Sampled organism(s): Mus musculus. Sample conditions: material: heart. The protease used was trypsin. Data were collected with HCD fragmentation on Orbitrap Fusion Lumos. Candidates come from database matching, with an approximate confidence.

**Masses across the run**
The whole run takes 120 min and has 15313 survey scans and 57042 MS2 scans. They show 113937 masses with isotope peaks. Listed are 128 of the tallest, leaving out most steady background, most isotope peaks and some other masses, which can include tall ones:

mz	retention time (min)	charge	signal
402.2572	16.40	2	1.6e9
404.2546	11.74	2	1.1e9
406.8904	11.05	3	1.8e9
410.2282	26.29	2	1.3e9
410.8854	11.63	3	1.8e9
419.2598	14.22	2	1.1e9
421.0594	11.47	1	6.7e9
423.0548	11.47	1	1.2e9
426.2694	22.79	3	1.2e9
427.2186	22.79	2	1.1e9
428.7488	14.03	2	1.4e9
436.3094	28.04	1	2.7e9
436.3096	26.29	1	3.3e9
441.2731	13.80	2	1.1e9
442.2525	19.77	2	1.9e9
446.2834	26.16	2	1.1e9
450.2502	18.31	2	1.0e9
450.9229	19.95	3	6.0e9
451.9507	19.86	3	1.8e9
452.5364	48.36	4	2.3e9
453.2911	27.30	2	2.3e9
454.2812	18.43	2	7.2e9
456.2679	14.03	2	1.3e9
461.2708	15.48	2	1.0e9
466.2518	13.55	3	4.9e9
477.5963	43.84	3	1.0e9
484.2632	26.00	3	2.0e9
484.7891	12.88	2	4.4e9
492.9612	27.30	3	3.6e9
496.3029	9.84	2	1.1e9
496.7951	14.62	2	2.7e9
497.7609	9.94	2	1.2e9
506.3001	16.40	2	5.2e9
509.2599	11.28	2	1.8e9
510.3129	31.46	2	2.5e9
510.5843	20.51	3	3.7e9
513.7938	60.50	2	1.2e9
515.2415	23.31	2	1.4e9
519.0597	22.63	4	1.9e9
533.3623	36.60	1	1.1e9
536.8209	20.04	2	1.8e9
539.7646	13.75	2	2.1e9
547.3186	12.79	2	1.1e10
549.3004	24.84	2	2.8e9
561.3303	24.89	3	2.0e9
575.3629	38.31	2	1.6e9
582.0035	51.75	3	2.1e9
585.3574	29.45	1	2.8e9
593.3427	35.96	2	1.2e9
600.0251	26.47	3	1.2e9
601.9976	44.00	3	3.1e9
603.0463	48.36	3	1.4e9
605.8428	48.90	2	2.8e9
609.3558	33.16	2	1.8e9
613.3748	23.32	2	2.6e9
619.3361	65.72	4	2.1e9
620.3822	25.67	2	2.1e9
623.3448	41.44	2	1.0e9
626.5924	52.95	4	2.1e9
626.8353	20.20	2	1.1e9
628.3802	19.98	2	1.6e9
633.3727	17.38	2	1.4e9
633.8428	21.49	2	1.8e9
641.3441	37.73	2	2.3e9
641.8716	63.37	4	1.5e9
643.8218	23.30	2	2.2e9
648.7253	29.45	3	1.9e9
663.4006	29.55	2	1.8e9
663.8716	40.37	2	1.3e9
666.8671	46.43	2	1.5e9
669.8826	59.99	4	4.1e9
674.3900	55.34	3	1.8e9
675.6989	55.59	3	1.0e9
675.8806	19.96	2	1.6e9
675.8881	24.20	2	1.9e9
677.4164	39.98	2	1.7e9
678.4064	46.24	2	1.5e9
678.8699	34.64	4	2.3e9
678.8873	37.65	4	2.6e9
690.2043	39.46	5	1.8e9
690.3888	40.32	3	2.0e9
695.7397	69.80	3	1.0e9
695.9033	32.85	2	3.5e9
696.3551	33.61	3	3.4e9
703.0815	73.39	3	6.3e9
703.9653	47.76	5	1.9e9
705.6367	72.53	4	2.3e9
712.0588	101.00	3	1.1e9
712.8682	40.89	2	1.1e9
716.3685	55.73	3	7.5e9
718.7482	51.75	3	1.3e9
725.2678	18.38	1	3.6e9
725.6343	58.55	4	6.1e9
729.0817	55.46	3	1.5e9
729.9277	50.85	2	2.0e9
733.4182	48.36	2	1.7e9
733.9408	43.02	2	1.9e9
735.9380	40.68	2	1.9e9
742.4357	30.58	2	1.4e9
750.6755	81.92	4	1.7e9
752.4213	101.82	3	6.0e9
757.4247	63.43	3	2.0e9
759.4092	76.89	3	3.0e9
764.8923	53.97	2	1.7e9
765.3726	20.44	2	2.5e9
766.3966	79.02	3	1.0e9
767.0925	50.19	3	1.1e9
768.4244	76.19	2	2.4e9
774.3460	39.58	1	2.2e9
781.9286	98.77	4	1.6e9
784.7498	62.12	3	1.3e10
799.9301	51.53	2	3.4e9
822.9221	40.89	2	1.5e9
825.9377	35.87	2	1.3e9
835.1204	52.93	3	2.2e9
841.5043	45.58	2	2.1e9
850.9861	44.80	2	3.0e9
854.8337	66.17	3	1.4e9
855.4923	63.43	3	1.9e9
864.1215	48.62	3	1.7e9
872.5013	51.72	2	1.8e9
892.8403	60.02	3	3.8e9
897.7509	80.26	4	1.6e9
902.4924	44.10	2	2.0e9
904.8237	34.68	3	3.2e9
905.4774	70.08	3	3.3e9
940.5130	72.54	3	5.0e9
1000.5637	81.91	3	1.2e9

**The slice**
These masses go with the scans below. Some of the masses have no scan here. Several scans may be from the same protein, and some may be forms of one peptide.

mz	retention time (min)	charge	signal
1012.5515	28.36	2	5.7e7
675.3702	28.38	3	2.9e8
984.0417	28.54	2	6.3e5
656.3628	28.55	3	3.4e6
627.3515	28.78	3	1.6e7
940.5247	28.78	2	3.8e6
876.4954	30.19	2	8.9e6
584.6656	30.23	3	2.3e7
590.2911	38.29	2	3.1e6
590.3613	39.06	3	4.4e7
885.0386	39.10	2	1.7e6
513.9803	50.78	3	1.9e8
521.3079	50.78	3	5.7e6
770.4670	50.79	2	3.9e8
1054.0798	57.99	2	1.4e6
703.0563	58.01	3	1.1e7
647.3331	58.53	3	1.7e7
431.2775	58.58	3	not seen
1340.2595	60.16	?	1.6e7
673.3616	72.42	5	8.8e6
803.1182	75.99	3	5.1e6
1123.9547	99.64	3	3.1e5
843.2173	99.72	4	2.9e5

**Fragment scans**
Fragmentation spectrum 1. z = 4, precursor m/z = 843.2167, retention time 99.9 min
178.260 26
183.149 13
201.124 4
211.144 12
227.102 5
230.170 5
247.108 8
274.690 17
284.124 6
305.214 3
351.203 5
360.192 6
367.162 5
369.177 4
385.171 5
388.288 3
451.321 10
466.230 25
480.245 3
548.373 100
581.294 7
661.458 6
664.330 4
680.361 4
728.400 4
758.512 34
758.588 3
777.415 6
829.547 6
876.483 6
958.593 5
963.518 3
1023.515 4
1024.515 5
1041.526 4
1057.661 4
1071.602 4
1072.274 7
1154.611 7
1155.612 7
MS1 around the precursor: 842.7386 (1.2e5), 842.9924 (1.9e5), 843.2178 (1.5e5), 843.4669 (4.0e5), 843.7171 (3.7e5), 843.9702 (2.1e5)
Plausible peptides:
- YTLPPGVDPTLVSSSLSPEGTLTVEAPLPK[TMTpro] (0.90)
Fragment assignments: y1 (451.321); y2 (548.373); y2^2 (274.690); y3 (661.458); y4 (758.512); y5 (829.547); y6 (958.593); y7 (1057.661); b7 (728.400); b10 (1041.526); b11 (1154.611); b2-H2O (247.108); b3-H2O (360.192); b10-H2O (1023.515); internal LP-CO (183.149); internal SL (201.124); internal LP (211.144); internal PE (227.102); internal PEG (284.124); internal PPGV (351.203); internal PGVD (369.177); internal PEGT (385.171); internal PPGVD (466.230); intact tag (305.214); b10-H2O+i (1024.515); b11+i (1155.612)

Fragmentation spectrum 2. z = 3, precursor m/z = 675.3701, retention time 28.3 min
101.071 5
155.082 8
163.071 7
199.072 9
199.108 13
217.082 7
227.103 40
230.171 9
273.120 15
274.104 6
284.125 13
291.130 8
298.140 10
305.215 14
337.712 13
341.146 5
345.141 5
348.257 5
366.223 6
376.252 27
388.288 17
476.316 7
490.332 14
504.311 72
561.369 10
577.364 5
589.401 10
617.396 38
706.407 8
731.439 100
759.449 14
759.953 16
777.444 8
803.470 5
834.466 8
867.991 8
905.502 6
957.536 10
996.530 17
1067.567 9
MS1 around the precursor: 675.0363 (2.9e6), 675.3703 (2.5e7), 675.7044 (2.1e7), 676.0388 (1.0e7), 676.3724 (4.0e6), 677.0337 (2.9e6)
Plausible peptides:
- [TMTpro]-AQIGGPEAGK[TMTpro]SEQSG (0.99)
Fragment assignments: y2 (163.071); y3 (291.130); y7 (996.530); y8 (1067.567); b1 (376.252); b2 (504.311); b3 (617.396); b5 (731.439); b7 (957.536); b10^2 (759.449); y3-H2O (273.120); y3-NH3 (274.104); a1 (348.257); a2 (476.316); a3 (589.401); internal GP (155.082); internal SE-H2O (199.072); internal PE-CO (199.108); internal SE (217.082); internal PE (227.103); internal GPE (284.125); internal PEA (298.140); internal GGPE (341.146); internal SEQ (345.141); internal GK[TMTpro] (490.332); internal AGK[TMTpro] (561.369); internal GK[TMTpro]S (577.364); internal GK[TMTpro]SE (706.407); internal K[TMTpro]SEQ (777.444); Imm-Q (101.071); intact tag (305.215); b10^2+i (759.953)

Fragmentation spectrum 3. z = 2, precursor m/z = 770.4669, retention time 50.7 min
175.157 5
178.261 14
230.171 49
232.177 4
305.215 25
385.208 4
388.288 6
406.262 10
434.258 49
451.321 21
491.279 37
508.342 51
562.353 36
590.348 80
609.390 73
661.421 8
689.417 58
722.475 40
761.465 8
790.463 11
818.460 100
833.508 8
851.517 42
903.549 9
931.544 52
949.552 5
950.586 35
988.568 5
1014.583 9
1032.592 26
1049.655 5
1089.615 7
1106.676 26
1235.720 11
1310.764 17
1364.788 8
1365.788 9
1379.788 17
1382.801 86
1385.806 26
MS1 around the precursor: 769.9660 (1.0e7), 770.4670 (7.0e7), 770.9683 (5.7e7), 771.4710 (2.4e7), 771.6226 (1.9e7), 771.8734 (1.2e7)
Plausible peptides:
- [TMTpro]-EGVVEITGK[TMTpro] (0.99)
Fragment assignments: y1 (451.321); y2 (508.342); y3 (609.390); y4 (722.475); y5 (851.517); y6 (950.586); y7 (1049.655); y8 (1106.676); b1 (434.258); b2 (491.279); b3 (590.348); b4 (689.417); b5 (818.460); b6 (931.544); b7 (1032.592); b8 (1089.615); y5-H2O (833.508); b7-H2O (1014.583); a1 (406.262); a3 (562.353); a4 (661.421); a5 (790.463); a6 (903.549); parent-H2O^2 (761.465); internal GVVE (385.208); intact tag (305.215)

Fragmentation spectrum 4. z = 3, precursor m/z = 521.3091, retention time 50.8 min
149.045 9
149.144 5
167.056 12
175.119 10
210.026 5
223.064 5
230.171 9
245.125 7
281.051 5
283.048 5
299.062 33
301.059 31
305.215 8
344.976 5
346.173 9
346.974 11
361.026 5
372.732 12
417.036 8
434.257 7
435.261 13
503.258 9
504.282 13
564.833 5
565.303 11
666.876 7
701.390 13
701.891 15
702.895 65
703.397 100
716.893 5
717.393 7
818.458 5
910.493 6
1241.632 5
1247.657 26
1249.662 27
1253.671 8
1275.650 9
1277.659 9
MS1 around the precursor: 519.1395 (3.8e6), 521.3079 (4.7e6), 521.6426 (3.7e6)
Plausible peptides: unidentified

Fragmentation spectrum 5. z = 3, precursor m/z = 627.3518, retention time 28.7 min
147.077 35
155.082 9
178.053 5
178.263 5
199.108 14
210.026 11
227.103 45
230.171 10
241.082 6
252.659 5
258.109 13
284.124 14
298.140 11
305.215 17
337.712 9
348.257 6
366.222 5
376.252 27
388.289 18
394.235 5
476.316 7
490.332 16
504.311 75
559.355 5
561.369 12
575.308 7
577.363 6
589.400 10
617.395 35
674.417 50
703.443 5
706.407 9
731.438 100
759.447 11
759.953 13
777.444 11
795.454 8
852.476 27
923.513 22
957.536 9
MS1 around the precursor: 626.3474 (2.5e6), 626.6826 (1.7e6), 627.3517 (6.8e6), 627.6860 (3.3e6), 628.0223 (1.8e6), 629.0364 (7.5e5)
Relative to scan 2, this peptide measures about 144.05 Da lighter. The peaks in common include that scan's b1, b2, b3, b5, b7 and b10^2. Moved by the same mass: scan 2's y3 to 147.077 (y1 here), y7 to 852.476 (y5 here), y8 to 923.513 (y6 here).
Plausible peptides:
- [TMTpro]-AQIGGPEAGK[TMTpro]SEQ (0.99)
Fragment assignments: y1 (147.077); y4 (795.454); y5 (852.476); y6 (923.513); y8^2 (575.308); b1 (376.252); b2 (504.311); b3 (617.395); b4 (674.417); b5 (731.438); b7 (957.536); b10^2 (759.447); y2-H2O (258.109); y4-H2O (777.444); a1 (348.257); a2 (476.316); a3 (589.400); a5 (703.443); internal GP (155.082); internal PE-CO (199.108); internal PE (227.103); internal GPE (284.124); internal PEA (298.140); internal GK[TMTpro] (490.332); internal GK[TMTpro]S-H2O (559.355); internal AGK[TMTpro] (561.369); internal GK[TMTpro]S (577.363); internal GK[TMTpro]SE (706.407); intact tag (305.215); b10^2+i (759.953)

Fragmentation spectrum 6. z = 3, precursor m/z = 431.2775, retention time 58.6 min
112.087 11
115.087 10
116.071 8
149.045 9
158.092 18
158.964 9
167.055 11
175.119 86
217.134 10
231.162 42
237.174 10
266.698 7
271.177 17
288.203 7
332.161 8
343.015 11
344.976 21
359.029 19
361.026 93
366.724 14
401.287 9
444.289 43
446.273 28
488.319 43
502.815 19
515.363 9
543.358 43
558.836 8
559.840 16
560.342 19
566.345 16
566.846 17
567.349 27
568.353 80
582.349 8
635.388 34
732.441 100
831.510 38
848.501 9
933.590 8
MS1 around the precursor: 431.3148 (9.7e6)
Plausible peptides:
- [TMTpro]-RVPFSLLR (0.99)
Fragment assignments: y1 (175.119); y2 (288.203); y3 (401.287); y4 (488.319); y5 (635.388); y6 (732.441); y6^2 (366.724); y7 (831.510); b1^2 (231.162); b5^2 (446.273); b6^2 (502.815); y1-NH3 (158.092); y2-NH3 (271.177); b2-NH3 (543.358); internal PFS (332.161); Imm-R-NH3 (112.087)

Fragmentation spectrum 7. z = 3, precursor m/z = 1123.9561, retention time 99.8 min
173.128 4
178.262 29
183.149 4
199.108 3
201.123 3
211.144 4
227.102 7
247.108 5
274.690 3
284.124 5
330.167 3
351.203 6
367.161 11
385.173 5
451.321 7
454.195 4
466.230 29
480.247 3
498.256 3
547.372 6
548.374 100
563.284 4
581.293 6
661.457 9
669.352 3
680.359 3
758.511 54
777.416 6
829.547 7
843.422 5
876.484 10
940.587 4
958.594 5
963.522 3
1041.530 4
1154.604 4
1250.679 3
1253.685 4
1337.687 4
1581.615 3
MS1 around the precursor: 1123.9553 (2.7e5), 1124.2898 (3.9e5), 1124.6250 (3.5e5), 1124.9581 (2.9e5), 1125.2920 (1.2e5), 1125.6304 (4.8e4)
The same neutral mass as scan 1, at another charge and at about the same time. Shared peaks include that scan's b11, y1, y2, y2^2, y3, y4, y5 and y6.
Plausible peptides:
- YTLPPGVDPTLVSSSLSPEGTLTVEAPLPK[TMTpro] (0.90)
Fragment assignments: y1 (451.321); y2 (548.374); y2^2 (274.690); y3 (661.457); y4 (758.511); y5 (829.547); y6 (958.594); b8 (843.422); b10 (1041.530); b11 (1154.604); b12 (1253.685); y6-H2O (940.587); b2-H2O (247.108); internal SL-CO (173.128); internal LP-CO (183.149); internal PT (199.108); internal SL (201.123); internal LP (211.144); internal PE (227.102); internal PEG (284.124); internal TVE (330.167); internal PPGV (351.203); internal PEGT (385.173); internal PPGVD (466.230); internal PEGTL (498.256); internal PPGVDP (563.284)

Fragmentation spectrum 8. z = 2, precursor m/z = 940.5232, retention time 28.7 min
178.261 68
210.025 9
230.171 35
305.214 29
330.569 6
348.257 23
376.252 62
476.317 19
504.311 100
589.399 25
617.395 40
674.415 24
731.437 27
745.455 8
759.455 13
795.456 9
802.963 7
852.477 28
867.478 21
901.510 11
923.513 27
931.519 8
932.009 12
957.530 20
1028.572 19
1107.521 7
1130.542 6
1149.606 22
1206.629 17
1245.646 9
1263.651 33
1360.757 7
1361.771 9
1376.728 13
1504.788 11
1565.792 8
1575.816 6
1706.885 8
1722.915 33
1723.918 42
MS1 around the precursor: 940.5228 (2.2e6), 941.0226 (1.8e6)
The same neutral mass as scan 5, at another charge and at about the same time. The peaks in common include scan 5's b3, b4, b5, b7, b10^2, y4, y5 and y6.
Plausible peptides:
- [TMTpro]-AQIGGPEAGK[TMTpro]SEQ (0.99)
Fragment assignments: y4 (795.456); y5 (852.477); y6 (923.513); y8 (1149.606); y9 (1206.629); y10 (1263.651); y11 (1376.728); y12 (1504.788); b1 (376.252); b2 (504.311); b3 (617.395); b4 (674.415); b5 (731.437); b7 (957.530); b8 (1028.572); b10^2 (759.455); b11^2 (802.963); b12^2 (867.478); y10-H2O (1245.646); a1 (348.257); a2 (476.317); a3 (589.399); parent-H2O^2 (931.519); parent-NH3^2 (932.009); intact tag (305.214)

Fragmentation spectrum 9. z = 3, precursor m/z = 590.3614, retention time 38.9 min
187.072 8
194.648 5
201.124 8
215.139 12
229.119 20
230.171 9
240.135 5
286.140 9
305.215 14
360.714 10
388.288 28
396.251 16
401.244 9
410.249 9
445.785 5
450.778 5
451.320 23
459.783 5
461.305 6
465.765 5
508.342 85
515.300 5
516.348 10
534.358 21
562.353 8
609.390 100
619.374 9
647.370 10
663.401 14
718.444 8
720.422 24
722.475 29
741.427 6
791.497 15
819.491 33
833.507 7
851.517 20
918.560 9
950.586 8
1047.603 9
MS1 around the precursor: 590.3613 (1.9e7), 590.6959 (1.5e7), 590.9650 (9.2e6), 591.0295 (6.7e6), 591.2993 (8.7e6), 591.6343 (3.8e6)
Compared with scan 3, the neutral mass is about 229.14 Da heavier. Shared peaks include scan 3's y1, y2, y3, y4, y5 and y6. Moved by the same mass: scan 3's b1 to 663.401 (b3 here), b2 to 720.422 (b4 here), b3 to 819.491 (b5 here), b4 to 918.560 (b6 here), b5 to 1047.603 (b7 here).
Plausible peptides:
- TK[TMTpro]EGVVEITGK[TMTpro] (0.99)
Fragment assignments: y1 (451.320); y2 (508.342); y3 (609.390); y4 (722.475); y5 (851.517); y6 (950.586); b2 (534.358); b3 (663.401); b4 (720.422); b4^2 (360.714); b5 (819.491); b5^2 (410.249); b6 (918.560); b6^2 (459.783); b7 (1047.603); y5-H2O (833.507); b2-H2O (516.348); b5-H2O^2 (401.244); b6-H2O^2 (450.778); b7-H2O^2 (515.300); a5 (791.497); internal EG (187.072); internal VE-CO (201.124); internal IT (215.139); internal VE (229.119); internal EGV (286.140); internal K[TMTpro]E (562.353); internal K[TMTpro]EG (619.374); internal K[TMTpro]EGV (718.444); intact tag (305.215)

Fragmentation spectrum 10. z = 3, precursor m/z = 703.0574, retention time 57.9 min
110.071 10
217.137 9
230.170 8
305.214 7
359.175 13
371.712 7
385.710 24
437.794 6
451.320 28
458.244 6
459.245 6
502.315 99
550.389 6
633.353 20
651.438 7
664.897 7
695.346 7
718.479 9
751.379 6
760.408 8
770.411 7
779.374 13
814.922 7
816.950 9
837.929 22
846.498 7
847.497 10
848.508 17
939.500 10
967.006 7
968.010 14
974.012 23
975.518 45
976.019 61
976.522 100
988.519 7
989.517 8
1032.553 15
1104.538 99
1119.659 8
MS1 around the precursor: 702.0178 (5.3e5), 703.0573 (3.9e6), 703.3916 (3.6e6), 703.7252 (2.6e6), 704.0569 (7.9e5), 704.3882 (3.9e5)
Plausible peptides:
- [TMTpro]-DVNHFAPEELTVK[TMTpro] (0.90)
Fragment assignments: y1 (451.320); y2 (550.389); y3 (651.438); y7 (1119.659); b3 (633.353); b4 (770.411); b4^2 (385.710); b5^2 (459.245); b6 (988.519); Imm-H (110.071); intact tag (305.214)

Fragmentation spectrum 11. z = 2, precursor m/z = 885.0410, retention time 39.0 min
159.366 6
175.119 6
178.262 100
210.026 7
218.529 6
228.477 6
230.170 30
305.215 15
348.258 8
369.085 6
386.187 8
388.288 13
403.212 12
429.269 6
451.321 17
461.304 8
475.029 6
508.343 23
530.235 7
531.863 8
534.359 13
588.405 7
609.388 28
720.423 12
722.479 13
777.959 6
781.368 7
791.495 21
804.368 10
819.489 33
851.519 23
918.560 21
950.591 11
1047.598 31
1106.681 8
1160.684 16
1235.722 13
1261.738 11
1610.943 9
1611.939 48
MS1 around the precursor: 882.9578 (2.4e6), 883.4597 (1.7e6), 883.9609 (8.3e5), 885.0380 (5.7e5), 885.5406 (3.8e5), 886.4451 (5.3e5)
Same neutral mass as scan 9, at another charge and at about the same time. Shared peaks include that scan's b6, b7, y1, y2, y3, y4, y5 and y6.
Plausible peptides:
- TK[TMTpro]EGVVEITGK[TMTpro] (0.99)
Fragment assignments: y1 (451.321); y2 (508.343); y3 (609.388); y4 (722.479); y5 (851.519); y6 (950.591); y8 (1106.681); y9 (1235.722); b2 (534.359); b4 (720.423); b5 (819.489); b6 (918.560); b7 (1047.598); b8 (1160.684); b9 (1261.738); a5 (791.495); intact tag (305.215)

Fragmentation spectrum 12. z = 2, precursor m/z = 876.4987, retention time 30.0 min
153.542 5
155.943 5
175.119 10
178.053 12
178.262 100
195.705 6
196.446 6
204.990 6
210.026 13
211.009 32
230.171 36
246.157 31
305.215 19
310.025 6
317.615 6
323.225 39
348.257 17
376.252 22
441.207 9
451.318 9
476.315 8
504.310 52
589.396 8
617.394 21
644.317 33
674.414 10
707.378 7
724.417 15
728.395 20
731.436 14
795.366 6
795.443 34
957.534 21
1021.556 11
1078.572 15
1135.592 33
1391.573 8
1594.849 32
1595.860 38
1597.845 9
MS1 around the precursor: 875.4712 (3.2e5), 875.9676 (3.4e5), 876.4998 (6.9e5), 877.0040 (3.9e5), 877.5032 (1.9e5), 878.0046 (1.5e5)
Compared with scan 8, this peptide measures about 128.05 Da lighter. Shared peaks include scan 8's b1, b2, b3, b4, b5 and b7. Moved by the same mass: scan 8's y5 to 724.417 (y4 here), y8 to 1021.556 (y7 here), y9 to 1078.572 (y8 here), y10 to 1135.592 (y9 here).
Plausible peptides:
- [TMTpro]-AQIGGPEAGK[TMTpro]SE (0.99)
Fragment assignments: y4 (724.417); y7 (1021.556); y8 (1078.572); y9 (1135.592); b1 (376.252); b2 (504.310); b3 (617.394); b4 (674.414); b5 (731.436); b7 (957.534); a1 (348.257); a2 (476.315); a3 (589.396); intact tag (305.215)

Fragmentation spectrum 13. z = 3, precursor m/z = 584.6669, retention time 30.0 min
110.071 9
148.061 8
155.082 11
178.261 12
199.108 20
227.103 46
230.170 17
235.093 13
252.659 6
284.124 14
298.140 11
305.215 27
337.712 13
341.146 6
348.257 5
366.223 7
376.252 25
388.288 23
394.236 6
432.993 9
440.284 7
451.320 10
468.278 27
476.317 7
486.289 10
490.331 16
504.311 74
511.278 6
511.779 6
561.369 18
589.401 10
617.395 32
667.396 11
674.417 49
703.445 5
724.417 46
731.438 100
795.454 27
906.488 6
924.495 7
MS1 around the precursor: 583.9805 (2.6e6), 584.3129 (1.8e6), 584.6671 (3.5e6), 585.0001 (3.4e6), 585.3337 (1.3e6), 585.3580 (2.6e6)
Same neutral mass as scan 12, at another charge and at about the same time. The peaks in common include scan 12's b1, b2, b3, b4, b5 and y4.
Plausible peptides:
- [TMTpro]-AQIGGPEAGK[TMTpro]SE (0.99)
Fragment assignments: y1 (148.061); y2 (235.093); y3 (667.396); y4 (724.417); y5 (795.454); y6 (924.495); y7^2 (511.278); b1 (376.252); b2 (504.311); b3 (617.395); b4 (674.417); b5 (731.438); y6-H2O (906.488); a1 (348.257); a2 (476.317); a3 (589.401); a5 (703.445); internal GP (155.082); internal PE-CO (199.108); internal PE (227.103); internal GPE (284.124); internal PEA (298.140); internal GGPE (341.146); internal GK[TMTpro] (490.331); internal AGK[TMTpro] (561.369); intact tag (305.215); y7^2+i (511.779)

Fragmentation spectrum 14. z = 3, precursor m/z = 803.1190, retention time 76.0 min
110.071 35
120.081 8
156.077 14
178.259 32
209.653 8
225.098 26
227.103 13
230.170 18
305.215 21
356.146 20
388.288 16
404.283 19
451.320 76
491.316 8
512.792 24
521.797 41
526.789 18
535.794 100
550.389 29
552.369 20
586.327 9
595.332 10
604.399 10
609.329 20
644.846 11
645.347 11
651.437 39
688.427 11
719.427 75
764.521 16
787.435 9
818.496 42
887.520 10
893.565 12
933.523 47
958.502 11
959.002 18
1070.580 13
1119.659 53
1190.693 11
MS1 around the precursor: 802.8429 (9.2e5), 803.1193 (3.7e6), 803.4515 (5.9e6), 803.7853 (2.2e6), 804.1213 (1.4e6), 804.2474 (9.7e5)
Against scan 10, this peptide measures about 300.18 Da heavier. Recurring here: scan 10's y1, y2, y3 and y7. Moved by the same mass, divided by the ion's charge: that scan's b3 to 933.523 (b6 here), b4 to 1070.580 (b7 here), b4^2 to 535.794 (b7^2 here), b5^2 to 609.329 (b8^2 here).
Plausible peptides:
- [TMTpro]-VSLDVN[Deamidated]HFAPEELTVK[TMTpro] (0.99)
Fragment assignments: y1 (451.320); y2 (550.389); y3 (651.437); y4 (764.521); y5 (893.565); y7 (1119.659); y8 (1190.693); b1 (404.283); b2 (491.316); b3 (604.399); b4 (719.427); b5 (818.496); b6 (933.523); b7 (1070.580); b7^2 (535.794); b8^2 (609.329); b9^2 (644.846); b7-H2O^2 (526.789); internal PE (227.103); internal PEE (356.146); Imm-H (110.071); Imm-F (120.081); intact tag (305.215); b9^2+i (645.347)

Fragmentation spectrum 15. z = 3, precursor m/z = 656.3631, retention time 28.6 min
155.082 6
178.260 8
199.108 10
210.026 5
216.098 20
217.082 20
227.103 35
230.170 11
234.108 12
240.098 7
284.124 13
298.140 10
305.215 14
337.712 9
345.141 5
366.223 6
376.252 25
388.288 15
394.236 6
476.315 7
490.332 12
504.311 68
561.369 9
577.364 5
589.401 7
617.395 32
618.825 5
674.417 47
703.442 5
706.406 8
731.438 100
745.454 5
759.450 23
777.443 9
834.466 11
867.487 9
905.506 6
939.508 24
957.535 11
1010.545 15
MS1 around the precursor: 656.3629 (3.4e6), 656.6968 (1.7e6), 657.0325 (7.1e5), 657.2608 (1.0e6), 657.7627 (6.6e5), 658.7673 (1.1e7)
Relative to scan 2, this peptide measures about 57.02 Da lighter. The peaks in common include that scan's b1, b2, b3, b5, b7 and b10^2. Moved by the same mass: scan 2's y3 to 234.108 (y2 here), y7 to 939.508 (y6 here), y8 to 1010.545 (y7 here).
Plausible peptides:
- [TMTpro]-AQIGGPEAGK[TMTpro]SEQS (0.99)
Fragment assignments: y2 (234.108); y6 (939.508); y7 (1010.545); y9^2 (618.825); b1 (376.252); b2 (504.311); b3 (617.395); b4 (674.417); b5 (731.438); b7 (957.535); b10^2 (759.450); b12^2 (867.487); y2-H2O (216.098); y2-NH3 (217.082); y3-H2O (345.141); a2 (476.315); a3 (589.401); a5 (703.442); internal GP (155.082); internal PE-CO (199.108); internal PE (227.103); internal GPE (284.124); internal PEA (298.140); internal GK[TMTpro] (490.332); internal AGK[TMTpro] (561.369); internal GK[TMTpro]S (577.364); internal GK[TMTpro]SE (706.406); internal K[TMTpro]SEQ (777.443); intact tag (305.215)

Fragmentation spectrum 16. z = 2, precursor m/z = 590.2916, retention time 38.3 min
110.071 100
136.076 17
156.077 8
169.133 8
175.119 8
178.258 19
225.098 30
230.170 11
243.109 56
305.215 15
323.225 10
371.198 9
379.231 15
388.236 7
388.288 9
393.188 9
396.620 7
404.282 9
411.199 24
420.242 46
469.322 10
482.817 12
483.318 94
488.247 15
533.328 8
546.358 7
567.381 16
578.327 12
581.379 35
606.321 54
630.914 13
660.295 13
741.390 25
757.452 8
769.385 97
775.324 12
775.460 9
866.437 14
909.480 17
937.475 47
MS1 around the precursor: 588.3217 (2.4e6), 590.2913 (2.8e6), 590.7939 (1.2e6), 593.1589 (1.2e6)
Plausible peptides:
- [TMTpro]-DWYPAHS (0.95)
Fragment assignments: y2 (243.109); y4 (411.199); b1 (420.242); b2 (606.321); b3 (769.385); b4 (866.437); b5 (937.475); y2-H2O (225.098); y4-H2O (393.188); a2 (578.327); a3 (741.390); a5 (909.480); Imm-H (110.071); Imm-Y (136.076); intact tag (305.215)

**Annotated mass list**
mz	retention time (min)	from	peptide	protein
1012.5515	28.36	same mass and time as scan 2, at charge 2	[TMTpro]-AQIGGPEAGK[TMTpro]SEQSG	Hspb1
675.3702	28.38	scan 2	[TMTpro]-AQIGGPEAGK[TMTpro]SEQSG	Hspb1
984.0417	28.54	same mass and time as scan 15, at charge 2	[TMTpro]-AQIGGPEAGK[TMTpro]SEQS	Hspb1
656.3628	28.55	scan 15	[TMTpro]-AQIGGPEAGK[TMTpro]SEQS	Hspb1
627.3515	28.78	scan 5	[TMTpro]-AQIGGPEAGK[TMTpro]SEQ	Hspb1
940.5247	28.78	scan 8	[TMTpro]-AQIGGPEAGK[TMTpro]SEQ	Hspb1
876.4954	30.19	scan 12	[TMTpro]-AQIGGPEAGK[TMTpro]SE	Hspb1
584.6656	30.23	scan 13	[TMTpro]-AQIGGPEAGK[TMTpro]SE	Hspb1
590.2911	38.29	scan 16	[TMTpro]-DWYPAHS	Hspb1
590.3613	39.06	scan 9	TK[TMTpro]EGVVEITGK[TMTpro]	Hspb1
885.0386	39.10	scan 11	TK[TMTpro]EGVVEITGK[TMTpro]	Hspb1
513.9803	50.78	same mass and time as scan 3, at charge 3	[TMTpro]-EGVVEITGK[TMTpro]	Hspb1
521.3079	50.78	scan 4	unknown	-
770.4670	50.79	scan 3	[TMTpro]-EGVVEITGK[TMTpro]	Hspb1
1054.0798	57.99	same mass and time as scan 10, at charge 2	[TMTpro]-DVNHFAPEELTVK[TMTpro]	Hspb1
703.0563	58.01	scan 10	[TMTpro]-DVNHFAPEELTVK[TMTpro]	Hspb1
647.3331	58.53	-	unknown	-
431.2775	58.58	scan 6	[TMTpro]-RVPFSLLR	Hspb1
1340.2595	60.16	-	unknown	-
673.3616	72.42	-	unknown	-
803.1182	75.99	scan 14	[TMTpro]-VSLDVN[Deamidated]HFAPEELTVK[TMTpro]	Hspb1
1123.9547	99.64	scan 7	YTLPPGVDPTLVSSSLSPEGTLTVEAPLPK[TMTpro]	Hspb1
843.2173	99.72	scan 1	YTLPPGVDPTLVSSSLSPEGTLTVEAPLPK[TMTpro]	Hspb1

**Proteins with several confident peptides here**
- Scans 1, 2, 3, 5, 6, 7, 8, 9, 10, 11, 12, 13, 14, 15 and 16: 11 peptides of Heat shock protein beta-1 (Hspb1, P14602). These scans cover residues 5-12, 21-27, 101-127, 146-175 and 193-207 of its 209 residues.